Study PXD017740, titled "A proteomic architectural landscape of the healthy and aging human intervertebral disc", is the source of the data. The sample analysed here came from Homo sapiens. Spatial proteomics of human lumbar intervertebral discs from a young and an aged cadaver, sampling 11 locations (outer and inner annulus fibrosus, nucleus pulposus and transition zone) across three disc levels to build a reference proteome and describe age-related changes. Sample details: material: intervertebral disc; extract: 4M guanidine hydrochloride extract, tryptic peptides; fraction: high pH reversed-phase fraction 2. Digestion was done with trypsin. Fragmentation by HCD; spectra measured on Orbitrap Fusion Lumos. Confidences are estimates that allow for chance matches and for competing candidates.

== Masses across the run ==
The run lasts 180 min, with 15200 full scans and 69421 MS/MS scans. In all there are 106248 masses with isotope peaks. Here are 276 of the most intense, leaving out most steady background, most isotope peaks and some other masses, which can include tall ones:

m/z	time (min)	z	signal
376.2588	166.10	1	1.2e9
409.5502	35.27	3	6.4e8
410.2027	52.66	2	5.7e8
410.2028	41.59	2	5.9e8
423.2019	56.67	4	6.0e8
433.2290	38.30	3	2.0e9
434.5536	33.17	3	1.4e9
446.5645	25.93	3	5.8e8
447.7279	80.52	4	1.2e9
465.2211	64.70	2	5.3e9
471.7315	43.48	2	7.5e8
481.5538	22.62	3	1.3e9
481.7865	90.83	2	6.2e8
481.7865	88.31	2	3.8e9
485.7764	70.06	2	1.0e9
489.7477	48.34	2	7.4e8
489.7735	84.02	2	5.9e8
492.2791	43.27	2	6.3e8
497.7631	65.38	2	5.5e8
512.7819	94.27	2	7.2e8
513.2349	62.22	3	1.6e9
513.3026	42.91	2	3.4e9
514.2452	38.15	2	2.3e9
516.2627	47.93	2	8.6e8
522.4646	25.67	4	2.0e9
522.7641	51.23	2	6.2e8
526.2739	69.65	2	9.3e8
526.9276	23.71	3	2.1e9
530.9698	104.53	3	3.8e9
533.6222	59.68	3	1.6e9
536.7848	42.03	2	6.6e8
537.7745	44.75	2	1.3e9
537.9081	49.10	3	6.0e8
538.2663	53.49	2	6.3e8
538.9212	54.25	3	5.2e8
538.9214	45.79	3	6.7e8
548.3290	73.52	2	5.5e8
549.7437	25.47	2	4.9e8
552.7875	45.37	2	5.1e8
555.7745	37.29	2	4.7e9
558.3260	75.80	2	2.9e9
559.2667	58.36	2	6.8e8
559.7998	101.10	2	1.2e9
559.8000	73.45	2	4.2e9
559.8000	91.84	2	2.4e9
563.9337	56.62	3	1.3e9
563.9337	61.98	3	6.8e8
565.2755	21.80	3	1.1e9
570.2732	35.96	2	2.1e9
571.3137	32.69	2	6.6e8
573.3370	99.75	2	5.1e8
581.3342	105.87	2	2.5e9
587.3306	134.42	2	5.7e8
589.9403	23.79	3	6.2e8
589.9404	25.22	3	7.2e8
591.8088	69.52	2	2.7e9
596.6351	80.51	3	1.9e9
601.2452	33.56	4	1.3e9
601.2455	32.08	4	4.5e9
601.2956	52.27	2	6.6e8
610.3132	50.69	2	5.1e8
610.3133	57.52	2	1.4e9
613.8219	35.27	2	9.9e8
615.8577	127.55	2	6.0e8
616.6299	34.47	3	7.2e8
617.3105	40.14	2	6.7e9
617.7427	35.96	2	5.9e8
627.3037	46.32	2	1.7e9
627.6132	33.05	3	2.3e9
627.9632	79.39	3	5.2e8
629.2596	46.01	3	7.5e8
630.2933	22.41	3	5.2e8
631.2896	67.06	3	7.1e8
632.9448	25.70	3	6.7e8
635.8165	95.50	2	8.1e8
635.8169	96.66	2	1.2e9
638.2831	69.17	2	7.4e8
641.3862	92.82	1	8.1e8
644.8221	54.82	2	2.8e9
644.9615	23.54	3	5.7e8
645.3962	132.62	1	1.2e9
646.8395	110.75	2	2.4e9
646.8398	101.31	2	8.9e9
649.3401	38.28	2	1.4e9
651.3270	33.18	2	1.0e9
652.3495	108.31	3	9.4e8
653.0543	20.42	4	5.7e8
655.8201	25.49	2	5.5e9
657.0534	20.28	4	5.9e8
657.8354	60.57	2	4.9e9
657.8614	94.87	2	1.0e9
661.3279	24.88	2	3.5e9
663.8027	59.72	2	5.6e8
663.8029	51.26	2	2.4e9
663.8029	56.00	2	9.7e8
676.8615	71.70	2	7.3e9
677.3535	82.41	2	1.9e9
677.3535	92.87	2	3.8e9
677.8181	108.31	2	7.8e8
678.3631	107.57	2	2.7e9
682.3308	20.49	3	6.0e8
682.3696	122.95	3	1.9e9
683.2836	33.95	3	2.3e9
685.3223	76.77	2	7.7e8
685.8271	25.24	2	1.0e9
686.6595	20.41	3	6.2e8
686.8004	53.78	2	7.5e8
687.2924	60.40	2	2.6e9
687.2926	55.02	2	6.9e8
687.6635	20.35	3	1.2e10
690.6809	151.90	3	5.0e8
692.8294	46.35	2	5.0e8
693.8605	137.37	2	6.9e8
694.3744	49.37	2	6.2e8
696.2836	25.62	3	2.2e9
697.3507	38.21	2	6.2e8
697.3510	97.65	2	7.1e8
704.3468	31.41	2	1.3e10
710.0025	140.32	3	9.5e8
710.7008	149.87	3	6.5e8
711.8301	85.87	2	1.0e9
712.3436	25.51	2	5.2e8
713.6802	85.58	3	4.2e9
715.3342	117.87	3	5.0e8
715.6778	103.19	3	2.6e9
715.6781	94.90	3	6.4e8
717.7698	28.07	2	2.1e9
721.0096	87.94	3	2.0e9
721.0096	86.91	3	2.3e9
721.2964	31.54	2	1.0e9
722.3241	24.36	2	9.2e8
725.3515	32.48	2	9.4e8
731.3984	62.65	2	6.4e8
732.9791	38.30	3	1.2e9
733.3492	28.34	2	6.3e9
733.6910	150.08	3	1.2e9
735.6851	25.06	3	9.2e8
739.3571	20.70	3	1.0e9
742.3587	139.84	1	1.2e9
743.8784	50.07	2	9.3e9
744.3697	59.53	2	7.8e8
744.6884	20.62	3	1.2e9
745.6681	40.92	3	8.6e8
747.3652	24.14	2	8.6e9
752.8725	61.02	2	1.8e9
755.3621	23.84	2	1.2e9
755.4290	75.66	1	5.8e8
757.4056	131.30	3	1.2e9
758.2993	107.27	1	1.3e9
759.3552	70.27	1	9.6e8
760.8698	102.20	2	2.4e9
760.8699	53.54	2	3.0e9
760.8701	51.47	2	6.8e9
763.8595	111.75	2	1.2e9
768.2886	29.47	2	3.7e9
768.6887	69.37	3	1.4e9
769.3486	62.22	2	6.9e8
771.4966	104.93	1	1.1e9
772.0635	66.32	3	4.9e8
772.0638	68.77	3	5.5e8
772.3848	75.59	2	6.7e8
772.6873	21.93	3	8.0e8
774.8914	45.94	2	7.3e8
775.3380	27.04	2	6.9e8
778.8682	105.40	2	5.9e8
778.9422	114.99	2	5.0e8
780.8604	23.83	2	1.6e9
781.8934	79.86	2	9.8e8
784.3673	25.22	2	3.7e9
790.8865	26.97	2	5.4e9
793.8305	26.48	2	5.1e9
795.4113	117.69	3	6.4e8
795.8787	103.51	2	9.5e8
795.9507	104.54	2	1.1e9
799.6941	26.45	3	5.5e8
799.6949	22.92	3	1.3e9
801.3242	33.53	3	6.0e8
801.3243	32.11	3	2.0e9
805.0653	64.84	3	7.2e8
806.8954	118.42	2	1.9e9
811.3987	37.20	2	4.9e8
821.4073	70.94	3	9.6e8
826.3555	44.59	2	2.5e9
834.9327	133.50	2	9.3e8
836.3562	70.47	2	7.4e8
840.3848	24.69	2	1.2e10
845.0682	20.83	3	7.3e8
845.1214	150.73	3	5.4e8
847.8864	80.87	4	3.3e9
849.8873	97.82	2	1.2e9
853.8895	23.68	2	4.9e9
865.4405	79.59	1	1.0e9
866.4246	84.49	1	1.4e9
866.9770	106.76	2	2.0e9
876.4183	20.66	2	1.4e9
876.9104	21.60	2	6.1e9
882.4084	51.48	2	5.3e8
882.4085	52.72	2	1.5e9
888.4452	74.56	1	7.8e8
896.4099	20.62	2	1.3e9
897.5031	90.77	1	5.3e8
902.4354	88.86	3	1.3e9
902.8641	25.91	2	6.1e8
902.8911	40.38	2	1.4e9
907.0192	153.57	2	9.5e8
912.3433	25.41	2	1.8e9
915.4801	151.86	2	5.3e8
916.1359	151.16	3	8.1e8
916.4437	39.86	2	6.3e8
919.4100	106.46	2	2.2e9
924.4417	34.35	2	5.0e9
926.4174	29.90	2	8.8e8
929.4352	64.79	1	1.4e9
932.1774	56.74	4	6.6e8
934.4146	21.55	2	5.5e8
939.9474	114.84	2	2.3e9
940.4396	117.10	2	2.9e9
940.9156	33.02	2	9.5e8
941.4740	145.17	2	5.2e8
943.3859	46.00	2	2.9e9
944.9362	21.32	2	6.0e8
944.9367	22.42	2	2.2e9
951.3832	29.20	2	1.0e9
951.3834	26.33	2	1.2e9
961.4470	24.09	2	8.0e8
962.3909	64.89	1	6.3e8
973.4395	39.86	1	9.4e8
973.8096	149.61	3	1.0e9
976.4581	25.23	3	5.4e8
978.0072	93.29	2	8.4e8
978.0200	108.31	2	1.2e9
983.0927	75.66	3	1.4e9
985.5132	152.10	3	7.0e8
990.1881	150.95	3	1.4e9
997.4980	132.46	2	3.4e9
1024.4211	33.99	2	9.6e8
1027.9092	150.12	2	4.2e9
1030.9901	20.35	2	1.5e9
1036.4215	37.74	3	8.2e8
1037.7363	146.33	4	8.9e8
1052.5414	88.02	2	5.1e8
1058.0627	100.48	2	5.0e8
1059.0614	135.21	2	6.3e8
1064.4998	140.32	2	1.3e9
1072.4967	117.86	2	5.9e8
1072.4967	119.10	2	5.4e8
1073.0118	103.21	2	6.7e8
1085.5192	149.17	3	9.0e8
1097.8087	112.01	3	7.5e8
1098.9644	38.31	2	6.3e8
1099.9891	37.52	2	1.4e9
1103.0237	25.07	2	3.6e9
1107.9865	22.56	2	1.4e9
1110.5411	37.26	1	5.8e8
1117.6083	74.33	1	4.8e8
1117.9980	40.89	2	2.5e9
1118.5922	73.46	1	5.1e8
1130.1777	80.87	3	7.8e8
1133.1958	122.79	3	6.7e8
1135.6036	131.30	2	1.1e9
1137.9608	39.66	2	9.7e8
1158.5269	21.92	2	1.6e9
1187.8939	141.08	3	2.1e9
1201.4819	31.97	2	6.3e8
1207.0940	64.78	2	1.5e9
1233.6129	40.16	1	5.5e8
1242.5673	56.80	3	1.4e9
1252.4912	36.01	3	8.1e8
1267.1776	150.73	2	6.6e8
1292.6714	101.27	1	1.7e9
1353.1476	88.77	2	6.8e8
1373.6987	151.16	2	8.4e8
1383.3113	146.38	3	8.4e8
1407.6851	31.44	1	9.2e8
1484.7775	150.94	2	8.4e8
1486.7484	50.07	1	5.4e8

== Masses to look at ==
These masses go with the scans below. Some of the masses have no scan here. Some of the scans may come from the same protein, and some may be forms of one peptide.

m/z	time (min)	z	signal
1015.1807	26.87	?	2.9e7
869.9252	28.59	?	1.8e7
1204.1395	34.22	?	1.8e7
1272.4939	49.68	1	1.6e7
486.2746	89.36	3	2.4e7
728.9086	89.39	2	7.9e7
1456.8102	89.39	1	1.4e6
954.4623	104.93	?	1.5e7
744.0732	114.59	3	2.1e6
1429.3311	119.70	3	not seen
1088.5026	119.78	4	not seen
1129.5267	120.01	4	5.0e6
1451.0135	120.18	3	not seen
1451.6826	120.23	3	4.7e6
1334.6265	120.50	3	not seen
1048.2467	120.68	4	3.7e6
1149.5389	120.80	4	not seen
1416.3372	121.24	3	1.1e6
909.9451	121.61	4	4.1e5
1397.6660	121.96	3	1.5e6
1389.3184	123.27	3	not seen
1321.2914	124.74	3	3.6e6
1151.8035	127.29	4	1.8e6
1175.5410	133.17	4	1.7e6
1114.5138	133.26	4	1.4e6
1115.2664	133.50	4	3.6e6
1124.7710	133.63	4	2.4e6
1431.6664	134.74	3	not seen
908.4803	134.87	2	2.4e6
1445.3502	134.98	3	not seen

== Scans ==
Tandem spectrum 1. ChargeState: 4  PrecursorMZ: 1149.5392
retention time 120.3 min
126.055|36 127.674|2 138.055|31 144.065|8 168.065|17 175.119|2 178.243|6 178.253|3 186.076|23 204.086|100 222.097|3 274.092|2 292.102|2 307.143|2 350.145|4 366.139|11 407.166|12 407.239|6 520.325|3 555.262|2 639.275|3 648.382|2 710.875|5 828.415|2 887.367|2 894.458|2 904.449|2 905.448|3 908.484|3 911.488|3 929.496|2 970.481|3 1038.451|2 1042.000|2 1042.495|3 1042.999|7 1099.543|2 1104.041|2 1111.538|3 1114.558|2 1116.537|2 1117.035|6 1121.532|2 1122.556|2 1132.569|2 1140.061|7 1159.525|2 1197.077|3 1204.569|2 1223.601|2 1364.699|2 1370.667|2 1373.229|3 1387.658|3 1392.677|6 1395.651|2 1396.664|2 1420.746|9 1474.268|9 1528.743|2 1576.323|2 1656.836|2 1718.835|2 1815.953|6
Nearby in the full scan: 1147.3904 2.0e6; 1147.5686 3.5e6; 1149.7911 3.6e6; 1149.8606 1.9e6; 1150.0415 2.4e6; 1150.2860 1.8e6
Best candidate: no reliable match

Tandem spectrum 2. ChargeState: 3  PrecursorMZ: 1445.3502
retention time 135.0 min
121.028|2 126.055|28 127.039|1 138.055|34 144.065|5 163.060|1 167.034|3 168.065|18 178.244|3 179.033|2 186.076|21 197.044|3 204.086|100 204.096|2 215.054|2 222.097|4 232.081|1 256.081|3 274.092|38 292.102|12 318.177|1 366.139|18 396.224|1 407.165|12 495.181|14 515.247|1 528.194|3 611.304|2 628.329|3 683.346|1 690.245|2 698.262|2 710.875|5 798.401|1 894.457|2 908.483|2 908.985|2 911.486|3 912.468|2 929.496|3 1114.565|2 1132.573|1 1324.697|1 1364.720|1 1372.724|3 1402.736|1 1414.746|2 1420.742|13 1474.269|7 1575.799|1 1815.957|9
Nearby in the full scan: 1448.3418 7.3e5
Best candidate: IADTN(HexNAc4Hex3NeuAc1)ITSIPQGLPPSLTELHLDGNK (0.90)
Source protein: Decorin (DCN, P07585)
Annotation: HexNAc fragment oxonium = 138.055; HexNAc fragment oxonium = 144.065; HexNAc-2H2O oxonium = 168.065; HexNAc-H2O oxonium = 186.076; HexNAc oxonium = 204.086; NeuAc-H2O oxonium = 274.092; NeuAc oxonium = 292.102; y(3)+ = 318.177; HexHexNAc oxonium = 366.139; int(IPQG) = 396.224; b(5)+ = 515.247; Hex2HexNAc oxonium = 528.194; b(6)-NH3+ = 611.304; b(6)+ = 628.329; y(6)+ = 683.346; y(13)++ = 710.875; b(8)-H2O+ = 798.401; y(17)++ = 908.483; y(17)++ 13C = 908.985; b(9)-H2O+ = 911.486; b(9)-NH3+ = 912.468; b(9)+ = 929.496; Y0++ = 1372.724; y(13)-H2O+ = 1402.736; y(13)+ = 1420.742; Y1++ = 1474.269; Y2++ = 1575.799; y(17)+ = 1815.957

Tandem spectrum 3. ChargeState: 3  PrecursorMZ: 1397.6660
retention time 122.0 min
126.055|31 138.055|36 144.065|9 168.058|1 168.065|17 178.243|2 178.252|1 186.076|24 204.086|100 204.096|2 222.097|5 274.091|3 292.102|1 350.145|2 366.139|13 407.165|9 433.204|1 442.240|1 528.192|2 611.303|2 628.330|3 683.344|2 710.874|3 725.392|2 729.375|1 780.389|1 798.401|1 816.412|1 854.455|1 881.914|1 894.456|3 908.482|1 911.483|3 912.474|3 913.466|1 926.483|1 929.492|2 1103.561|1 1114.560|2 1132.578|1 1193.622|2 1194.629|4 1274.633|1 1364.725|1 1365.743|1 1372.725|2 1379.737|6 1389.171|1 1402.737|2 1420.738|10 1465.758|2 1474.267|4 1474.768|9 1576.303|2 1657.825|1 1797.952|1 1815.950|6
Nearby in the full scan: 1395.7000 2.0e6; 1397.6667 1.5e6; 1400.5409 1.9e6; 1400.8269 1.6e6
Best candidate: IADTNITSIPQGLPPSLTELHLDGNK, glycosylated (about 1445 Da of glycan, composition uncertain), taking the precursor as the M+2 isotope peak (0.90)
Source protein: Decorin (DCN, P07585)
Annotation: HexNAc fragment oxonium = 138.055; HexNAc fragment oxonium = 144.065; HexNAc-2H2O oxonium = 168.065; HexNAc-H2O oxonium = 186.076; HexNAc oxonium = 204.086; HexHexNAc oxonium = 366.139; y(4)+ = 433.204; Hex2HexNAc oxonium = 528.192; b(6)-NH3+ = 611.303; b(6)+ = 628.330; y(6)+ = 683.344; y(13)++ = 710.874; b(7)+ = 729.375; b(8)-H2O+ = 798.401; b(8)+ = 816.412; y(17)++ = 908.482; b(9)-H2O+ = 911.483; b(9)-NH3+ = 912.474; b(9)+ = 929.492; b(12)-H2O+ = 1193.622; Y0++ = 1372.725; y(13)-H2O+ = 1402.737; y(13)+ = 1420.738; Y1++ = 1474.267; Y1++ 13C = 1474.768; y(17)-H2O+ = 1797.952; y(17)+ = 1815.950

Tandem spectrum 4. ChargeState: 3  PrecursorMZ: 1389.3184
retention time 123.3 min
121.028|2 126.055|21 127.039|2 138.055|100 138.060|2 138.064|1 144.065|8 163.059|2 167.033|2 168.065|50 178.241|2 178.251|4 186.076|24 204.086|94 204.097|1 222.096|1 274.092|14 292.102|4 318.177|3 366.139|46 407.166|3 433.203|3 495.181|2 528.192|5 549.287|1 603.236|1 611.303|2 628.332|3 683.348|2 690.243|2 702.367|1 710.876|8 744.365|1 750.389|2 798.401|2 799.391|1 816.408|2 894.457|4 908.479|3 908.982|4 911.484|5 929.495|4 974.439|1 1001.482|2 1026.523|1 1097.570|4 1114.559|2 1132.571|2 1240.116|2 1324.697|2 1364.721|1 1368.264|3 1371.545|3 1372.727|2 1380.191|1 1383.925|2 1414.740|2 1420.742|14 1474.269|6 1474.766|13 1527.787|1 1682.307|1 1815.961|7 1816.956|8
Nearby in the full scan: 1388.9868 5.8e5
Best candidate: IADTNITSIPQGLPPSLTELHLDGNK plus an N-glycan near 1419 Da; its composition is open, taking the precursor as the M+2 isotope peak (0.90)
Source protein: Decorin (DCN, P07585)
Annotation: HexNAc fragment oxonium = 138.055; HexNAc fragment oxonium = 144.065; HexNAc-2H2O oxonium = 168.065; HexNAc-H2O oxonium = 186.076; HexNAc oxonium = 204.086; y(3)+ = 318.177; HexHexNAc oxonium = 366.139; y(4)+ = 433.203; Hex2HexNAc oxonium = 528.192; b(6)-NH3+ = 611.303; b(6)+ = 628.332; y(6)+ = 683.348; y(13)-NH3++ = 702.367; y(13)++ = 710.876; b(8)-H2O+ = 798.401; b(8)-NH3+ = 799.391; b(8)+ = 816.408; y(17)++ = 908.479; y(17)++ 13C = 908.982; b(9)-H2O+ = 911.484; b(9)+ = 929.495; y(9)+ = 1026.523; b(13)+ = 1324.697; Y0++ = 1372.727; y(13)+ = 1420.742; Y1++ = 1474.269; Y1++ 13C = 1474.766; y(17)+ = 1815.961; y(17)+ 13C = 1816.956

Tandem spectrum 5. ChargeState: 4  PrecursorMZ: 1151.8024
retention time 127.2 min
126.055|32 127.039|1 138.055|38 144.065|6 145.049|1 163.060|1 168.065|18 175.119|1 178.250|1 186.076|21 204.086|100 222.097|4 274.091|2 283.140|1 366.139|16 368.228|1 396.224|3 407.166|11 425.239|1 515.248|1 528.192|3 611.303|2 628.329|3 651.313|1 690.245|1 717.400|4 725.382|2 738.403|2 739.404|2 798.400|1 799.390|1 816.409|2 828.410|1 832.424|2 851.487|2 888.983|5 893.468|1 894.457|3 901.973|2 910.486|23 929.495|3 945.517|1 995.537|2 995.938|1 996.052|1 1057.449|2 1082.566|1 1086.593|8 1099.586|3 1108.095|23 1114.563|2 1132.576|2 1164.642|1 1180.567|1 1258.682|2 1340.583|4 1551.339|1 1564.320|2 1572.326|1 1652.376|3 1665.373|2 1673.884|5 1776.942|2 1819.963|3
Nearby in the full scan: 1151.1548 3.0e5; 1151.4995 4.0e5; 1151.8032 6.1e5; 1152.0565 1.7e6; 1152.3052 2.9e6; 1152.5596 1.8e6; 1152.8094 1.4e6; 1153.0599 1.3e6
Best candidate: unknown

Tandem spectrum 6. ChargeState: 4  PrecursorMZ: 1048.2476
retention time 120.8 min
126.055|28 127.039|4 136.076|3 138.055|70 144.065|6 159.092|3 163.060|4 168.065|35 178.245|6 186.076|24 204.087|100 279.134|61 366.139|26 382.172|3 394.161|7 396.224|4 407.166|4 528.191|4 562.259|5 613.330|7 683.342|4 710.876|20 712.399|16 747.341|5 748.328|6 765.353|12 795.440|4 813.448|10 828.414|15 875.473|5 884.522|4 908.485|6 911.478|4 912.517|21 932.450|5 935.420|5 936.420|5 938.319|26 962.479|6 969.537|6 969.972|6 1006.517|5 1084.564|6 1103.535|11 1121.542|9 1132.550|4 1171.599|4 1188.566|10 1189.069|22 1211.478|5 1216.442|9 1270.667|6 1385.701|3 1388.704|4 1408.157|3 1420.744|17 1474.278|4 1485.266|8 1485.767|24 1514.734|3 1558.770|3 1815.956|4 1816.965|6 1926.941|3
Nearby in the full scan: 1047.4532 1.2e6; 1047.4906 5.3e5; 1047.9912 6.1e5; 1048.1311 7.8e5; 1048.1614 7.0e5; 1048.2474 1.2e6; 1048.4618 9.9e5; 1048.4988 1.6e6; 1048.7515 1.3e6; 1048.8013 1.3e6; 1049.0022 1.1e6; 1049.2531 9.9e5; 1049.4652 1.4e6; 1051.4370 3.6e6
Best candidate: no confident match

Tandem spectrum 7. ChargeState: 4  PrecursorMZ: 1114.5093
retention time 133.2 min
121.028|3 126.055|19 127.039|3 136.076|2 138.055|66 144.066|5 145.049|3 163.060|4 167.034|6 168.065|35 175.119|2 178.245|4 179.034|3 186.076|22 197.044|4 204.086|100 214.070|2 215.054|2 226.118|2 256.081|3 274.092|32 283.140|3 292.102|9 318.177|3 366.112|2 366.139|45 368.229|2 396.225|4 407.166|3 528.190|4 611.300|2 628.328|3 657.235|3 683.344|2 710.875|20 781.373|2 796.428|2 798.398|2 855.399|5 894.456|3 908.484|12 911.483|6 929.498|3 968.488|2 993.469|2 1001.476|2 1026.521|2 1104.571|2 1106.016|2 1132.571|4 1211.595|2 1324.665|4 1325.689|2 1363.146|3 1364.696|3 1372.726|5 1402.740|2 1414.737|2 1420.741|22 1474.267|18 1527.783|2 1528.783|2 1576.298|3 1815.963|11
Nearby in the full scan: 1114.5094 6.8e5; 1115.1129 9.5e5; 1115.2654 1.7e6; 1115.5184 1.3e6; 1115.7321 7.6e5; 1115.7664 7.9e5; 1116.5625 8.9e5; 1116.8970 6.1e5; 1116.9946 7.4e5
Best candidate: IADTN(HexNAc3Hex5NeuAc1)ITSIPQGLPPSLTELHLDGNK (0.90)
Source protein: Decorin (DCN, P07585)
Annotation: HexNAc fragment oxonium = 138.055; HexNAc fragment oxonium = 144.066; HexNAc-2H2O oxonium = 168.065; HexNAc-H2O oxonium = 186.076; HexNAc oxonium = 204.086; int(PQ) = 226.118; NeuAc-H2O oxonium = 274.092; int(PQG) = 283.140; NeuAc oxonium = 292.102; y(3)+ = 318.177; HexHexNAc oxonium = 366.139; int(IPQG) = 396.225; Hex2HexNAc oxonium = 528.190; b(6)-NH3+ = 611.300; b(6)+ = 628.328; HexHexNAcNeuAc oxonium = 657.235; y(6)+ = 683.344; y(13)++ = 710.875; y(7)+ = 796.428; b(8)-H2O+ = 798.398; y(17)++ = 908.484; b(9)-H2O+ = 911.483; b(9)+ = 929.498; y(9)+ = 1026.521; Y0++ = 1372.726; y(13)-H2O+ = 1402.740; y(13)+ = 1420.741; Y1++ = 1474.267; y(17)+ = 1815.963

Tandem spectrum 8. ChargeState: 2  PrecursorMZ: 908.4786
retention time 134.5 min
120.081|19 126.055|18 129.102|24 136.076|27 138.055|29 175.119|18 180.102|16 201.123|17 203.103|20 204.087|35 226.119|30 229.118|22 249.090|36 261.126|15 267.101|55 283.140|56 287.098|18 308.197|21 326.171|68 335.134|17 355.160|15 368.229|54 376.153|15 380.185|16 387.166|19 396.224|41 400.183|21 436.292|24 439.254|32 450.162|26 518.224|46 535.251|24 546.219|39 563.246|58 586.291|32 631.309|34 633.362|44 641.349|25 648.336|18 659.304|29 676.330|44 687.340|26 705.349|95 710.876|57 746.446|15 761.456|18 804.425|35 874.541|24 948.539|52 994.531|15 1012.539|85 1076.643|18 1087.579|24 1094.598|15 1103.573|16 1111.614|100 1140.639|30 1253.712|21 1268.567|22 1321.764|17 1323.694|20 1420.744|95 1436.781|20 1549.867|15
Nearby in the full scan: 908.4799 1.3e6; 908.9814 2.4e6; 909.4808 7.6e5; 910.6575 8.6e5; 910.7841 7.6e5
Best candidate: PQGLPPSLTELHLDGNK (0.45)
Source protein: Decorin (DCN, P07585), if the peptide is right
Annotation: y(1)-H2O+ = 129.102; b(2)+ = 226.119; b(3)+ = 283.140; a(4)+ = 368.229; b(4)+ = 396.224; y(13)++ = 710.876; y(12)+ = 1323.694; y(13)+ = 1420.744

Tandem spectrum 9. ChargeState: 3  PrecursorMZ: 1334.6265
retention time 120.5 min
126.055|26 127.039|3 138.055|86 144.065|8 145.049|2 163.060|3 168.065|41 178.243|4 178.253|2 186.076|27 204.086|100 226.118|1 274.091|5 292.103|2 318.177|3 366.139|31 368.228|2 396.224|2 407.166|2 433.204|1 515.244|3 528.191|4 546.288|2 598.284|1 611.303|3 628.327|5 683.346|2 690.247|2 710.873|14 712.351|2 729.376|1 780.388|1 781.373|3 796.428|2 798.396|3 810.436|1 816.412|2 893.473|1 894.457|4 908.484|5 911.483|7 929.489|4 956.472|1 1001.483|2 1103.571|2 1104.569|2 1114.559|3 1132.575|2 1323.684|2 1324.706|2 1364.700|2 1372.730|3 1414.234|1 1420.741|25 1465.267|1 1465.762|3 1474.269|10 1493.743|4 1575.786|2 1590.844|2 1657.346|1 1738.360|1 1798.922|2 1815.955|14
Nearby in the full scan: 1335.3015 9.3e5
Best candidate: IADTNITSIPQGLPPSLTELHLDGNK carrying about 1257 Da of N-glycan of unsettled composition (0.90)
Source protein: Decorin (DCN, P07585)
Annotation: HexNAc fragment oxonium = 138.055; HexNAc fragment oxonium = 144.065; HexNAc-2H2O oxonium = 168.065; HexNAc-H2O oxonium = 186.076; HexNAc oxonium = 204.086; int(PQ) = 226.118; y(3)+ = 318.177; HexHexNAc oxonium = 366.139; int(IPQG) = 396.224; y(4)+ = 433.204; b(5)+ = 515.244; Hex2HexNAc oxonium = 528.191; y(5)+ = 546.288; b(6)-NH3+ = 611.303; b(6)+ = 628.327; y(6)+ = 683.346; y(13)++ = 710.873; b(7)-NH3+ = 712.351; b(7)+ = 729.376; y(7)+ = 796.428; b(8)-H2O+ = 798.396; b(8)+ = 816.412; y(17)++ = 908.484; b(9)-H2O+ = 911.483; b(9)+ = 929.489; y(12)+ = 1323.684; b(13)+ = 1324.706; Y0++ = 1372.730; y(13)+ = 1420.741; Y1++ = 1474.269; Y2++ = 1575.786; y(15)+ = 1590.844; y(17)-NH3+ = 1798.922; y(17)+ = 1815.955

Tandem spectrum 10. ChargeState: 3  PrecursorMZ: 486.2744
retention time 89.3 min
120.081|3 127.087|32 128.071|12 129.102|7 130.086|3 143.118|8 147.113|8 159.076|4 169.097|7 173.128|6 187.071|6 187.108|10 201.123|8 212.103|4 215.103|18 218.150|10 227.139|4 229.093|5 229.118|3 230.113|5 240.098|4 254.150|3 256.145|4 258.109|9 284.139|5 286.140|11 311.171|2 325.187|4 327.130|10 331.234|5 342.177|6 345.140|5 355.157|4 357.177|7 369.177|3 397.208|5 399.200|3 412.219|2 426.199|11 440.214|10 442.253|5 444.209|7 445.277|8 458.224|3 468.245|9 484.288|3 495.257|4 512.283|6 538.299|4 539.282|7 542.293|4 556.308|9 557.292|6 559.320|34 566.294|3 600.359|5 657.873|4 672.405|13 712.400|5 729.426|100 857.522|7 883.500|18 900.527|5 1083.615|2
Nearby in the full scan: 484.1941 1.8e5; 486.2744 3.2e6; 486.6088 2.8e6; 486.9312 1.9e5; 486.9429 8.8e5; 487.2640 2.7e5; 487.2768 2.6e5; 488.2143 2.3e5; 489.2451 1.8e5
Best candidate: VDAASLK(carb)GLNNLAK (0.90)
Source protein: Decorin (DCN, P07585)
Annotation: y(1)-H2O+ = 129.102; y(1)-NH3+ = 130.086; y(1)+ = 147.113; int(AS) = 159.076; int(DA) = 187.071; a(2)+ = 187.108; y(2)-NH3+ = 201.123; int(AAS-H2O) = 212.103; b(2)+ = 215.103; y(2)+ = 218.150; int(NN) = 229.093; int(AAS) = 230.113; int(DAA) = 258.109; b(3)+ = 286.140; y(3)+ = 331.234; int(LNN) = 342.177; int(DAAS) = 345.140; b(4)+ = 357.177; int(GLNN) = 399.200; b(5)-H2O+ = 426.199; y(8)-NH3++ = 442.253; b(5)+ = 444.209; y(4)+ = 445.277; b(6)-H2O+ = 539.282; y(5)-NH3+ = 542.293; b(6)+ = 557.292; y(5)+ = 559.320; y(6)+ = 672.405; y(7)-NH3+ = 712.400; y(7)+ = 729.426; y(8)-NH3+ = 883.500; y(8)+ = 900.527; y(10)-NH3+ = 1083.615

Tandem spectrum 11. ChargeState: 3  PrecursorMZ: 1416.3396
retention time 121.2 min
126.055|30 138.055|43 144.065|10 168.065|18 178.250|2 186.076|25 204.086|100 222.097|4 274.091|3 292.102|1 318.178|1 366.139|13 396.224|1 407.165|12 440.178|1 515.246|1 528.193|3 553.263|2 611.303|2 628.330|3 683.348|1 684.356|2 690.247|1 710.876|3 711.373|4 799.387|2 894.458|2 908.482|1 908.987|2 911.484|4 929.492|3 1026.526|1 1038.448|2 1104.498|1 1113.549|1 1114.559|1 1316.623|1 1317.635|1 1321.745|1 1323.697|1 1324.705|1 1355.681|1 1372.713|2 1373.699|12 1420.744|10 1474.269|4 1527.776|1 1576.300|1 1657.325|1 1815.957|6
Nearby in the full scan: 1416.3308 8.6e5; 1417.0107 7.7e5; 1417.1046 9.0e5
Best candidate: IADTNITSIPQGLPPSLTELHLDGNK plus an N-glycan near 1502 Da; its composition is open, taking the precursor as the M+1 isotope peak (0.90)
Source protein: Decorin (DCN, P07585)
Annotation: HexNAc fragment oxonium = 138.055; HexNAc fragment oxonium = 144.065; HexNAc-2H2O oxonium = 168.065; HexNAc-H2O oxonium = 186.076; HexNAc oxonium = 204.086; y(3)+ = 318.178; HexHexNAc oxonium = 366.139; int(IPQG) = 396.224; b(5)+ = 515.246; Hex2HexNAc oxonium = 528.193; b(6)-NH3+ = 611.303; b(6)+ = 628.330; y(6)+ = 683.348; y(13)++ = 710.876; b(7)-H2O+ = 711.373; b(8)-NH3+ = 799.387; y(17)++ = 908.482; y(17)++ 13C = 908.987; b(9)-H2O+ = 911.484; b(9)+ = 929.492; y(9)+ = 1026.526; y(12)+ = 1323.697; b(13)+ = 1324.705; Y0++ = 1372.713; y(13)+ = 1420.744; Y1++ = 1474.269; y(17)+ = 1815.957

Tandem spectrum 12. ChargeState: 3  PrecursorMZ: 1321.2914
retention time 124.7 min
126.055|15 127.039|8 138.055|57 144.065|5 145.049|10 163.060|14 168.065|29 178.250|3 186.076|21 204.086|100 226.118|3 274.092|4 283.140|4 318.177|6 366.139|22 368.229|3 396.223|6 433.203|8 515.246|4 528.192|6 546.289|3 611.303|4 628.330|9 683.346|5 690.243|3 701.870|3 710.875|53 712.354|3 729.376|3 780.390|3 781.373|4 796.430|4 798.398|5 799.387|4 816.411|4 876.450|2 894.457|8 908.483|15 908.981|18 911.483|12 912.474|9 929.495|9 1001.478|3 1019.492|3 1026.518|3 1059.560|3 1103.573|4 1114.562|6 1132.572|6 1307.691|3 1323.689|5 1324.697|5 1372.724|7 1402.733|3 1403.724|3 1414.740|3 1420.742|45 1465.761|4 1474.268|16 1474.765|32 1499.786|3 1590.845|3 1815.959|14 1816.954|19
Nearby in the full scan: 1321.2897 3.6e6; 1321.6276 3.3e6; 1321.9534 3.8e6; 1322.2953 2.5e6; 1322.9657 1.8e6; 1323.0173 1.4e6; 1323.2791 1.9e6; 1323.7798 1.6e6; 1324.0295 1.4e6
Best candidate: IADTNITSIPQGLPPSLTELHLDGNK carrying about 1216 Da of N-glycan of unsettled composition, taking the precursor as the M+1 isotope peak (0.90)
Source protein: Decorin (DCN, P07585)
Annotation: HexNAc fragment oxonium = 138.055; HexNAc fragment oxonium = 144.065; HexNAc-2H2O oxonium = 168.065; HexNAc-H2O oxonium = 186.076; HexNAc oxonium = 204.086; int(PQ) = 226.118; int(PQG) = 283.140; y(3)+ = 318.177; HexHexNAc oxonium = 366.139; int(IPQG) = 396.223; y(4)+ = 433.203; b(5)+ = 515.246; Hex2HexNAc oxonium = 528.192; y(5)+ = 546.289; b(6)-NH3+ = 611.303; b(6)+ = 628.330; y(6)+ = 683.346; y(13)-H2O++ = 701.870; y(13)++ = 710.875; b(7)-NH3+ = 712.354; b(7)+ = 729.376; y(7)+ = 796.430; b(8)-H2O+ = 798.398; b(8)-NH3+ = 799.387; b(8)+ = 816.411; y(17)++ = 908.483; y(17)++ 13C = 908.981; b(9)-H2O+ = 911.483; b(9)-NH3+ = 912.474; b(9)+ = 929.495; y(9)+ = 1026.518; b(13)-NH3+ = 1307.691; y(12)+ = 1323.689; b(13)+ = 1324.697; Y0++ = 1372.724; y(13)-H2O+ = 1402.733; y(13)-NH3+ = 1403.724; y(13)+ = 1420.742; Y1++ = 1474.268; Y1++ 13C = 1474.765; y(15)+ = 1590.845; y(17)+ = 1815.959; y(17)+ 13C = 1816.954

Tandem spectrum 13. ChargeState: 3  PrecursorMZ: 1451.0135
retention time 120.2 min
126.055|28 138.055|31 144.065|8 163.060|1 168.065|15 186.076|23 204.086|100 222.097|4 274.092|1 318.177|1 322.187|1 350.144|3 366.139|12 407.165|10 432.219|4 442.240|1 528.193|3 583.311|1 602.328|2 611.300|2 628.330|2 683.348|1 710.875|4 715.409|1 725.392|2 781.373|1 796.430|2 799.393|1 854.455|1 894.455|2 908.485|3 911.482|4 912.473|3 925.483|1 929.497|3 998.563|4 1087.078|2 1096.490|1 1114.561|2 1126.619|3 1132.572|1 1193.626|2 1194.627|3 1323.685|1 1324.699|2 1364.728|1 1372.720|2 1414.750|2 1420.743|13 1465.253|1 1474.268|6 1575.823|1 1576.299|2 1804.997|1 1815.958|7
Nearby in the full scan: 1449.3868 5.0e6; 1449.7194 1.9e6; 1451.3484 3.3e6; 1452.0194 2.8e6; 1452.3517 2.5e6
Best candidate: IADTNITSIPQGLPPSLTELHLDGNK carrying about 1607 Da of N-glycan of unsettled composition (0.90)
Source protein: Decorin (DCN, P07585)
Annotation: HexNAc fragment oxonium = 138.055; HexNAc fragment oxonium = 144.065; HexNAc-2H2O oxonium = 168.065; HexNAc-H2O oxonium = 186.076; HexNAc oxonium = 204.086; y(3)+ = 318.177; HexHexNAc oxonium = 366.139; Hex2HexNAc oxonium = 528.193; b(6)-NH3+ = 611.300; b(6)+ = 628.330; y(6)+ = 683.348; y(13)++ = 710.875; y(7)+ = 796.430; y(17)++ = 908.485; b(9)-H2O+ = 911.482; b(9)-NH3+ = 912.473; b(9)+ = 929.497; b(12)-H2O+ = 1193.626; b(12)-H2O+ 13C = 1194.627; y(12)+ = 1323.685; b(13)+ = 1324.699; Y0++ = 1372.720; y(13)+ = 1420.743; Y1++ = 1474.268; y(17)+ = 1815.958

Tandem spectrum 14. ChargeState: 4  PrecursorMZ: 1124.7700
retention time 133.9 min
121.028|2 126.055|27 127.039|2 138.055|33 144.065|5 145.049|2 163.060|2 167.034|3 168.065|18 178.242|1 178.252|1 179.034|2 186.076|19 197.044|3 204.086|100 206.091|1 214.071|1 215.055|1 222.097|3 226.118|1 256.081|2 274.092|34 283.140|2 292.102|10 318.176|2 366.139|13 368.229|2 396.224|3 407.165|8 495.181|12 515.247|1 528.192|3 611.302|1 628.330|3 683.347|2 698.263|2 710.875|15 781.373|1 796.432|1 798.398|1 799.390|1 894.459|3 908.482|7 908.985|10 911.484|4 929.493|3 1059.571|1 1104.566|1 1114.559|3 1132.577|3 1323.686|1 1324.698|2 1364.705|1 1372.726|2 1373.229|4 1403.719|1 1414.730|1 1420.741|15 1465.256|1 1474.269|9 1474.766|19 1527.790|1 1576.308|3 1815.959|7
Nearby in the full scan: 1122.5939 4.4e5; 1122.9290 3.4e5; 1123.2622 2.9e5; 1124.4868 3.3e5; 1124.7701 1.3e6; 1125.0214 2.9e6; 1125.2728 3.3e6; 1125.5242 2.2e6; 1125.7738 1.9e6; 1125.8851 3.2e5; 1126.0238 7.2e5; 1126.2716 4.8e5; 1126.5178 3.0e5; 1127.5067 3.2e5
Best candidate: IADTN(HexNAc4Hex4NeuAc1)ITSIPQGLPPSLTELHLDGNK (0.90)
Source protein: Decorin (DCN, P07585)
Annotation: HexNAc fragment oxonium = 138.055; HexNAc fragment oxonium = 144.065; HexNAc-2H2O oxonium = 168.065; HexNAc-H2O oxonium = 186.076; HexNAc oxonium = 204.086; int(PQ) = 226.118; NeuAc-H2O oxonium = 274.092; int(PQG) = 283.140; NeuAc oxonium = 292.102; y(3)+ = 318.176; HexHexNAc oxonium = 366.139; int(IPQG) = 396.224; b(5)+ = 515.247; Hex2HexNAc oxonium = 528.192; b(6)-NH3+ = 611.302; b(6)+ = 628.330; y(6)+ = 683.347; y(13)++ = 710.875; y(7)+ = 796.432; b(8)-H2O+ = 798.398; b(8)-NH3+ = 799.390; y(17)++ = 908.482; y(17)++ 13C = 908.985; b(9)-H2O+ = 911.484; b(9)+ = 929.493; y(12)+ = 1323.686; b(13)+ = 1324.698; Y0++ = 1372.726; Y0++ 13C = 1373.229; y(13)-NH3+ = 1403.719; y(13)+ = 1420.741; Y1++ = 1474.269; Y1++ 13C = 1474.766; y(17)+ = 1815.959

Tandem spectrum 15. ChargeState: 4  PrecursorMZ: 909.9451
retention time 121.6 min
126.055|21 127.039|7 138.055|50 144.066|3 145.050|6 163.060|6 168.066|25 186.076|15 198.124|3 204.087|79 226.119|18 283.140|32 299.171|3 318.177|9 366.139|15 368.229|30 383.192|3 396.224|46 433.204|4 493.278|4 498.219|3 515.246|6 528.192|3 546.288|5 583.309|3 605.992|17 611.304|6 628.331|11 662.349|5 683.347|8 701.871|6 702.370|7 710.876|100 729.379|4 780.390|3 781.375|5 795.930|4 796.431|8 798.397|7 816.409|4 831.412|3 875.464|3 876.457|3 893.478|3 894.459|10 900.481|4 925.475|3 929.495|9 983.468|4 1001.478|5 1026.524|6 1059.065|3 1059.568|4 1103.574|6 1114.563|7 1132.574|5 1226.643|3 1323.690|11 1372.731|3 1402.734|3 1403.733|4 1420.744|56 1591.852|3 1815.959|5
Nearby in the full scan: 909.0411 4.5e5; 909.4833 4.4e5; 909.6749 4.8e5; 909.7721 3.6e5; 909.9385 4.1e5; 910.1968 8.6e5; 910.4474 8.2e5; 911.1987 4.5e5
Best candidate: unassigned

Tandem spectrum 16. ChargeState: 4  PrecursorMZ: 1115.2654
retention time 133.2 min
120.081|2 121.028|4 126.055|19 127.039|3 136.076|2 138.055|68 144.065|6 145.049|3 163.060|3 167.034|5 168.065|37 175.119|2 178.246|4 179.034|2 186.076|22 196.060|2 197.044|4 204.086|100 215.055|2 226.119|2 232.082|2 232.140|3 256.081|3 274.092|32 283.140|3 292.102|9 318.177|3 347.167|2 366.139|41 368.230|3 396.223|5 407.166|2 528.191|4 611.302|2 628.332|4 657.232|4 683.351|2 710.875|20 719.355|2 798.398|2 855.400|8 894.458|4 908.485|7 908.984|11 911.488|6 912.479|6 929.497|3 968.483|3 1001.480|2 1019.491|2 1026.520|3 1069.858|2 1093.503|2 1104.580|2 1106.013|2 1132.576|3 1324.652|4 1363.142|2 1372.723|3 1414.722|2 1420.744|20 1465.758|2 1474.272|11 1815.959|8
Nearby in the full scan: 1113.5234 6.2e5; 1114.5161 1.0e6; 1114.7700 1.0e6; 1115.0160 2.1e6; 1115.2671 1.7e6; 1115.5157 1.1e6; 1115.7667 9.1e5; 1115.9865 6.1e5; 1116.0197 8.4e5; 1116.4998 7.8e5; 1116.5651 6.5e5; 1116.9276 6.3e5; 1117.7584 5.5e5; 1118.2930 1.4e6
Best candidate: IADTNITSIPQGLPPSLTELHLDGNK, glycosylated (about 1712 Da of glycan, composition uncertain), taking the precursor as the M+2 isotope peak (0.90)
Source protein: Decorin (DCN, P07585)
Annotation: HexNAc fragment oxonium = 138.055; HexNAc fragment oxonium = 144.065; HexNAc-2H2O oxonium = 168.065; HexNAc-H2O oxonium = 186.076; HexNAc oxonium = 204.086; int(PQ) = 226.119; int(PQG) = 283.140; y(3)+ = 318.177; HexHexNAc oxonium = 366.139; int(IPQG) = 396.223; Hex2HexNAc oxonium = 528.191; b(6)-NH3+ = 611.302; b(6)+ = 628.332; y(6)+ = 683.351; y(13)++ = 710.875; b(8)-H2O+ = 798.398; y(17)++ = 908.485; y(17)++ 13C = 908.984; b(9)-H2O+ = 911.488; b(9)+ = 929.497; y(9)+ = 1026.520; Y0++ = 1372.723; y(13)+ = 1420.744; Y1++ = 1474.272; y(17)+ = 1815.959

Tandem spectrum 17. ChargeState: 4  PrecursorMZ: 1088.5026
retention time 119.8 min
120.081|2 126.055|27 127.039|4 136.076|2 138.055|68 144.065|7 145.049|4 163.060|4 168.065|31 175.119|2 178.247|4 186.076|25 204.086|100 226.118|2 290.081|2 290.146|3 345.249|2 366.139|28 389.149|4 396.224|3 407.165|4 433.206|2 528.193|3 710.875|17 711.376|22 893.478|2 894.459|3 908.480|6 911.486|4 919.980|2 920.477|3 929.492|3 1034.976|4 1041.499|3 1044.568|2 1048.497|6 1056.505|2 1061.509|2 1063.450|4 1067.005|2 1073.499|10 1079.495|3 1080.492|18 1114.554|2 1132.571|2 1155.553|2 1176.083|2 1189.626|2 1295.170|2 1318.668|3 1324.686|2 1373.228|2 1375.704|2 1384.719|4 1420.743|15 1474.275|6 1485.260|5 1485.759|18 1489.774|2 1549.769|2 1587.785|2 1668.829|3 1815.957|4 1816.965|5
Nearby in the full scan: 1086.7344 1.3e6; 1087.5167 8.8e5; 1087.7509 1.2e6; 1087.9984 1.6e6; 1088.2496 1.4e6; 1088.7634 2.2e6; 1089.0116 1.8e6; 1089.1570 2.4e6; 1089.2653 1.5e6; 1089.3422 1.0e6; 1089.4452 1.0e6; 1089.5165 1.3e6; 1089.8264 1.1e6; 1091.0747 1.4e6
Best candidate: no peptide assigned

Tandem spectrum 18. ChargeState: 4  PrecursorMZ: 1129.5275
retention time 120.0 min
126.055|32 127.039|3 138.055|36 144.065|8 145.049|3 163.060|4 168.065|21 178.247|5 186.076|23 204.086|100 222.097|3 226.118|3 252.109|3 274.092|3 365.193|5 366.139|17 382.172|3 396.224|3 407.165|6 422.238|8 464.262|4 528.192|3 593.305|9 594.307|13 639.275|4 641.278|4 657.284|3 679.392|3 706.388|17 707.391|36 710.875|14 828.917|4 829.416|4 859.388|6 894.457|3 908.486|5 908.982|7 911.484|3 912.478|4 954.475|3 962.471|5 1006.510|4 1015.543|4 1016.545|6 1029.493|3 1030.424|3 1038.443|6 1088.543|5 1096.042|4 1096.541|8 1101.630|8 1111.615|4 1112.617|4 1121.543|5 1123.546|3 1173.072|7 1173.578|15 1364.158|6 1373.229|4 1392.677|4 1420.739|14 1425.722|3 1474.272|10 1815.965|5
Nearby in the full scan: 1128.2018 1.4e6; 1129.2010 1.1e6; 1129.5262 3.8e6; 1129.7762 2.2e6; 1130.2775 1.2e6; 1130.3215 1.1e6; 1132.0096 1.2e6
Best candidate: no reliable match

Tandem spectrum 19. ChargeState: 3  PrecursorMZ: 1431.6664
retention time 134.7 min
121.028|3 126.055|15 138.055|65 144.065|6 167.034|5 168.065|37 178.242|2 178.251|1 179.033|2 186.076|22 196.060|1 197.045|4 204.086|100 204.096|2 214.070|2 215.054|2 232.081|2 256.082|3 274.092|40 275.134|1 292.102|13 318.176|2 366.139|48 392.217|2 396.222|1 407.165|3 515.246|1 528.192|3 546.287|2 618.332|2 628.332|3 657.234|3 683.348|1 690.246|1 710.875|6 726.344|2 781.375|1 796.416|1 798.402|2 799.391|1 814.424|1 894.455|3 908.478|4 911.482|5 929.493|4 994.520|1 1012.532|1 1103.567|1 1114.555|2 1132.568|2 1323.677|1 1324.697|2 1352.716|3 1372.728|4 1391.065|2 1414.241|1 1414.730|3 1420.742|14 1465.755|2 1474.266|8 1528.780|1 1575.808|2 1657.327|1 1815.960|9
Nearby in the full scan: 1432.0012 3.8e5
Best candidate: IADTN(HexNAc3Hex4NeuAc1)ITSIPQGLPPSLTELHLDGNK (0.90)
Source protein: Decorin (DCN, P07585)
Annotation: HexNAc fragment oxonium = 138.055; HexNAc fragment oxonium = 144.065; HexNAc-2H2O oxonium = 168.065; HexNAc-H2O oxonium = 186.076; HexNAc oxonium = 204.086; NeuAc-H2O oxonium = 274.092; NeuAc oxonium = 292.102; y(3)+ = 318.176; HexHexNAc oxonium = 366.139; int(IPQG) = 396.222; b(5)+ = 515.246; Hex2HexNAc oxonium = 528.192; y(5)+ = 546.287; b(6)+ = 628.332; HexHexNAcNeuAc oxonium = 657.234; y(6)+ = 683.348; y(13)++ = 710.875; b(8)-H2O+ = 798.402; b(8)-NH3+ = 799.391; y(17)++ = 908.478; b(9)-H2O+ = 911.482; b(9)+ = 929.493; y(12)+ = 1323.677; b(13)+ = 1324.697; Y0++ = 1372.728; y(13)+ = 1420.742; Y1++ = 1474.266; Y2++ = 1575.808; y(17)+ = 1815.960

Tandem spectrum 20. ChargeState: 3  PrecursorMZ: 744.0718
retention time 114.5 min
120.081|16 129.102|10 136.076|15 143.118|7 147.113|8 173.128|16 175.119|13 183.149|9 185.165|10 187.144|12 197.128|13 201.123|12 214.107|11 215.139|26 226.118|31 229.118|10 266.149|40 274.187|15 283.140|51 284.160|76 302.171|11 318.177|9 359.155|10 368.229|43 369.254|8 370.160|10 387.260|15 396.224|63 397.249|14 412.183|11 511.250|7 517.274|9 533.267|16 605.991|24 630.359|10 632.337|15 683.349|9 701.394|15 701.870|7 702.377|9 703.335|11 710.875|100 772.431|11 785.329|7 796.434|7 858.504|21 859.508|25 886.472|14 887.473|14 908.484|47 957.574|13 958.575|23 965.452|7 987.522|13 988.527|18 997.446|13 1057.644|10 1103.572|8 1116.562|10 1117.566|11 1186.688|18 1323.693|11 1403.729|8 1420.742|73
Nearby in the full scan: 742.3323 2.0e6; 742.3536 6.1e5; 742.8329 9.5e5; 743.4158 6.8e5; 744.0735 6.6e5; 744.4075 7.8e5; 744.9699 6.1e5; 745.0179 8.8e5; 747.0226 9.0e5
Best candidate: ITSIPQGLPPSLTELHLDGNK (0.90)
Source protein: Decorin (DCN, P07585)
Annotation: y(1)-H2O+ = 129.102; y(1)+ = 147.113; a(2)+ = 187.144; b(2)-H2O+ = 197.128; b(2)+ = 215.139; int(PQG) = 283.140; b(3)-H2O+ = 284.160; b(3)+ = 302.171; y(3)+ = 318.177; int(IPQG) = 396.224; b(4)-H2O+ = 397.249; y(6)+ = 683.349; y(13)-H2O++ = 701.870; y(13)-H2O++ 13C = 702.377; y(13)++ = 710.875; y(7)+ = 796.434; y(17)++ = 908.484; b(12)-H2O+ = 1186.688; y(12)+ = 1323.693; y(13)+ = 1420.742

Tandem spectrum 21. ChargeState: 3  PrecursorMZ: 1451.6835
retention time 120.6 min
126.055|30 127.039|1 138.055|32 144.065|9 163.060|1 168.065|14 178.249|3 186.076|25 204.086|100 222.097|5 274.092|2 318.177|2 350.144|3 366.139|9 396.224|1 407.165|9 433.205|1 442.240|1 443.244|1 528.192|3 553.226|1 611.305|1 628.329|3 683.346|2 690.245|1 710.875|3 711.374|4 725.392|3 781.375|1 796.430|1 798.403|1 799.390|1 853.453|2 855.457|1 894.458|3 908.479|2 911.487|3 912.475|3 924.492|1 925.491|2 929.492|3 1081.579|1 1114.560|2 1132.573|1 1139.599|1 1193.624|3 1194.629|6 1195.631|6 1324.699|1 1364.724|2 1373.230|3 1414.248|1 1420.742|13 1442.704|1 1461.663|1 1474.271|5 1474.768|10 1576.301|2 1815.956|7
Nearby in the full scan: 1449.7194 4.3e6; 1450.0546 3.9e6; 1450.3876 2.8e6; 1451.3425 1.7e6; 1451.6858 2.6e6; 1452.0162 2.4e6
Best candidate: not identified

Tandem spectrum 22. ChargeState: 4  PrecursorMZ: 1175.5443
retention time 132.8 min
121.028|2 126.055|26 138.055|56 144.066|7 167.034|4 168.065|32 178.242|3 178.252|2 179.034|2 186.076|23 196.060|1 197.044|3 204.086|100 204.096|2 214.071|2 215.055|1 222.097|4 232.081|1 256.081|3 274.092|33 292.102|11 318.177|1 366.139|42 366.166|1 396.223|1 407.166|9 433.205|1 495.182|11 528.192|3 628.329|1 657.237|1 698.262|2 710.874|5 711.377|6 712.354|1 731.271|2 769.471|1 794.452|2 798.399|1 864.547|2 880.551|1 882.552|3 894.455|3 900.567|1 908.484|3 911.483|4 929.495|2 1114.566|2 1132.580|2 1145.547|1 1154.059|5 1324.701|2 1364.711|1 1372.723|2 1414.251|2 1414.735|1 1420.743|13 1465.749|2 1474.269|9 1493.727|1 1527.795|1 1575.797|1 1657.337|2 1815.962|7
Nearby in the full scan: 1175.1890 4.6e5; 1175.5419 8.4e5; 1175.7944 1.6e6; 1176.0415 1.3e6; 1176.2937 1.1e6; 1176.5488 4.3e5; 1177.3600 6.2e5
Best candidate: IADTN(HexNAc5Hex4NeuAc1)ITSIPQGLPPSLTELHLDGNK (0.90)
Source protein: Decorin (DCN, P07585)
Annotation: HexNAc fragment oxonium = 138.055; HexNAc fragment oxonium = 144.066; HexNAc-2H2O oxonium = 168.065; HexNAc-H2O oxonium = 186.076; HexNAc oxonium = 204.086; NeuAc-H2O oxonium = 274.092; NeuAc oxonium = 292.102; y(3)+ = 318.177; HexHexNAc oxonium = 366.139; int(IPQG) = 396.223; y(4)+ = 433.205; Hex2HexNAc oxonium = 528.192; b(6)+ = 628.329; HexHexNAcNeuAc oxonium = 657.237; y(13)++ = 710.874; y(13)++ 13C = 711.377; b(7)-NH3+ = 712.354; b(8)-H2O+ = 798.399; y(17)++ = 908.484; b(9)-H2O+ = 911.483; b(9)+ = 929.495; b(13)+ = 1324.701; Y0++ = 1372.723; y(13)+ = 1420.743; Y1++ = 1474.269; Y2++ = 1575.797; y(17)+ = 1815.962

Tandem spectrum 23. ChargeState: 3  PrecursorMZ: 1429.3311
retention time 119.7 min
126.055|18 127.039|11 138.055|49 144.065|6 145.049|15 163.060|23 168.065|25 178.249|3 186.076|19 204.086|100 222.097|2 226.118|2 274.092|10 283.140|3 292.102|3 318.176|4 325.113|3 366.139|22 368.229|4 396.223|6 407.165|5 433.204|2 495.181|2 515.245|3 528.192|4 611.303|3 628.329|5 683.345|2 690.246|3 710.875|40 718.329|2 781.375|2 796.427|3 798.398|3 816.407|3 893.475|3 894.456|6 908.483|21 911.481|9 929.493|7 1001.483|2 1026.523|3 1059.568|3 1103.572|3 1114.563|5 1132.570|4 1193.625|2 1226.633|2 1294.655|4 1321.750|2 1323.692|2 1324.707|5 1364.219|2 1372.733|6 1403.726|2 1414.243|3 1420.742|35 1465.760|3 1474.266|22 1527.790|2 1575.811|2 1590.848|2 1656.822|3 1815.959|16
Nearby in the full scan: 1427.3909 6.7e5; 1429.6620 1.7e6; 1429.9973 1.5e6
Best candidate: IADTNITSIPQGLPPSLTELHLDGNK plus an N-glycan near 1541 Da; its composition is open, taking the precursor as the M+1 isotope peak (0.90)
Source protein: Decorin (DCN, P07585)
Annotation: HexNAc fragment oxonium = 138.055; HexNAc fragment oxonium = 144.065; HexNAc-2H2O oxonium = 168.065; HexNAc-H2O oxonium = 186.076; HexNAc oxonium = 204.086; int(PQ) = 226.118; int(PQG) = 283.140; y(3)+ = 318.176; HexHexNAc oxonium = 366.139; int(IPQG) = 396.223; y(4)+ = 433.204; b(5)+ = 515.245; Hex2HexNAc oxonium = 528.192; b(6)-NH3+ = 611.303; b(6)+ = 628.329; y(6)+ = 683.345; y(13)++ = 710.875; y(7)+ = 796.427; b(8)-H2O+ = 798.398; b(8)+ = 816.407; y(17)++ = 908.483; b(9)-H2O+ = 911.481; b(9)+ = 929.493; y(9)+ = 1026.523; b(12)-H2O+ = 1193.625; y(11)+ = 1226.633; y(12)+ = 1323.692; b(13)+ = 1324.707; Y0++ = 1372.733; y(13)+ = 1420.742; Y1++ = 1474.266; Y2++ = 1575.811; y(15)+ = 1590.848; Y3++ = 1656.822; y(17)+ = 1815.959

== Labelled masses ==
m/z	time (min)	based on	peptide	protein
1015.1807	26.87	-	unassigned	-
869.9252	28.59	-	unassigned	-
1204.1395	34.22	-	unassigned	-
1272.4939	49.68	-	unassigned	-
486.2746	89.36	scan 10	VDAASLK(carb)GLNNLAK	DCN
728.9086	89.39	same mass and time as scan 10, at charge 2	VDAASLK(carb)GLNNLAK	DCN
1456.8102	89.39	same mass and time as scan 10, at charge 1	VDAASLK(carb)GLNNLAK	DCN
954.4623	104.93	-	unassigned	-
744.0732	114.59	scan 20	ITSIPQGLPPSLTELHLDGNK	DCN
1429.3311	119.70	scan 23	IADTNITSIPQGLPPSLTELHLDGNK carrying about 1541 Da of N-glycan of unsettled composition, taking the precursor as the M+1 isotope peak	DCN
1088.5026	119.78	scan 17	unassigned	-
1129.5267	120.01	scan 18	unassigned	-
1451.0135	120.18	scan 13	IADTNITSIPQGLPPSLTELHLDGNK, glycosylated (about 1607 Da of glycan, composition uncertain)	DCN
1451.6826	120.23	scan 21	unassigned	-
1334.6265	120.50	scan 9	IADTNITSIPQGLPPSLTELHLDGNK carrying about 1257 Da of N-glycan of unsettled composition	DCN
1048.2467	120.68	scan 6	unassigned	-
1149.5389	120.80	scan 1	unassigned	-
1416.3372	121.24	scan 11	IADTNITSIPQGLPPSLTELHLDGNK with an N-glycan of about 1502 Da, composition not settled, taking the precursor as the M+1 isotope peak	DCN
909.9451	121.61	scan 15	unassigned	-
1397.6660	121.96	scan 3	IADTNITSIPQGLPPSLTELHLDGNK with an N-glycan of about 1445 Da, composition not settled, taking the precursor as the M+2 isotope peak	DCN
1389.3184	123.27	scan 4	IADTNITSIPQGLPPSLTELHLDGNK plus an N-glycan near 1419 Da; its composition is open, taking the precursor as the M+2 isotope peak	DCN
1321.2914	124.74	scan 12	IADTNITSIPQGLPPSLTELHLDGNK with an N-glycan of about 1216 Da, composition not settled, taking the precursor as the M+1 isotope peak	DCN
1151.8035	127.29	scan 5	unassigned	-
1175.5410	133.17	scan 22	IADTN(HexNAc5Hex4NeuAc1)ITSIPQGLPPSLTELHLDGNK	DCN
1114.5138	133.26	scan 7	IADTN(HexNAc3Hex5NeuAc1)ITSIPQGLPPSLTELHLDGNK	DCN
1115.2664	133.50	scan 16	IADTNITSIPQGLPPSLTELHLDGNK with an N-glycan of about 1712 Da, composition not settled, taking the precursor as the M+2 isotope peak	DCN
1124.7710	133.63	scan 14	IADTN(HexNAc4Hex4NeuAc1)ITSIPQGLPPSLTELHLDGNK	DCN
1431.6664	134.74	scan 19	IADTN(HexNAc3Hex4NeuAc1)ITSIPQGLPPSLTELHLDGNK	DCN
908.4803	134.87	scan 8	PQGLPPSLTELHLDGNK (only a guess)	DCN, if the peptide is right
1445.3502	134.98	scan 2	IADTN(HexNAc4Hex3NeuAc1)ITSIPQGLPPSLTELHLDGNK	DCN

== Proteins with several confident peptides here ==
- Scans 2, 3, 4, 7, 9, 10, 11, 12, 13, 14, 16, 19, 20, 22 and 23: 3 peptides of Decorin (DCN, P07585). These scans cover residues 207-232 and 236-249 of its 359 residues. Scan 8 may belong here too.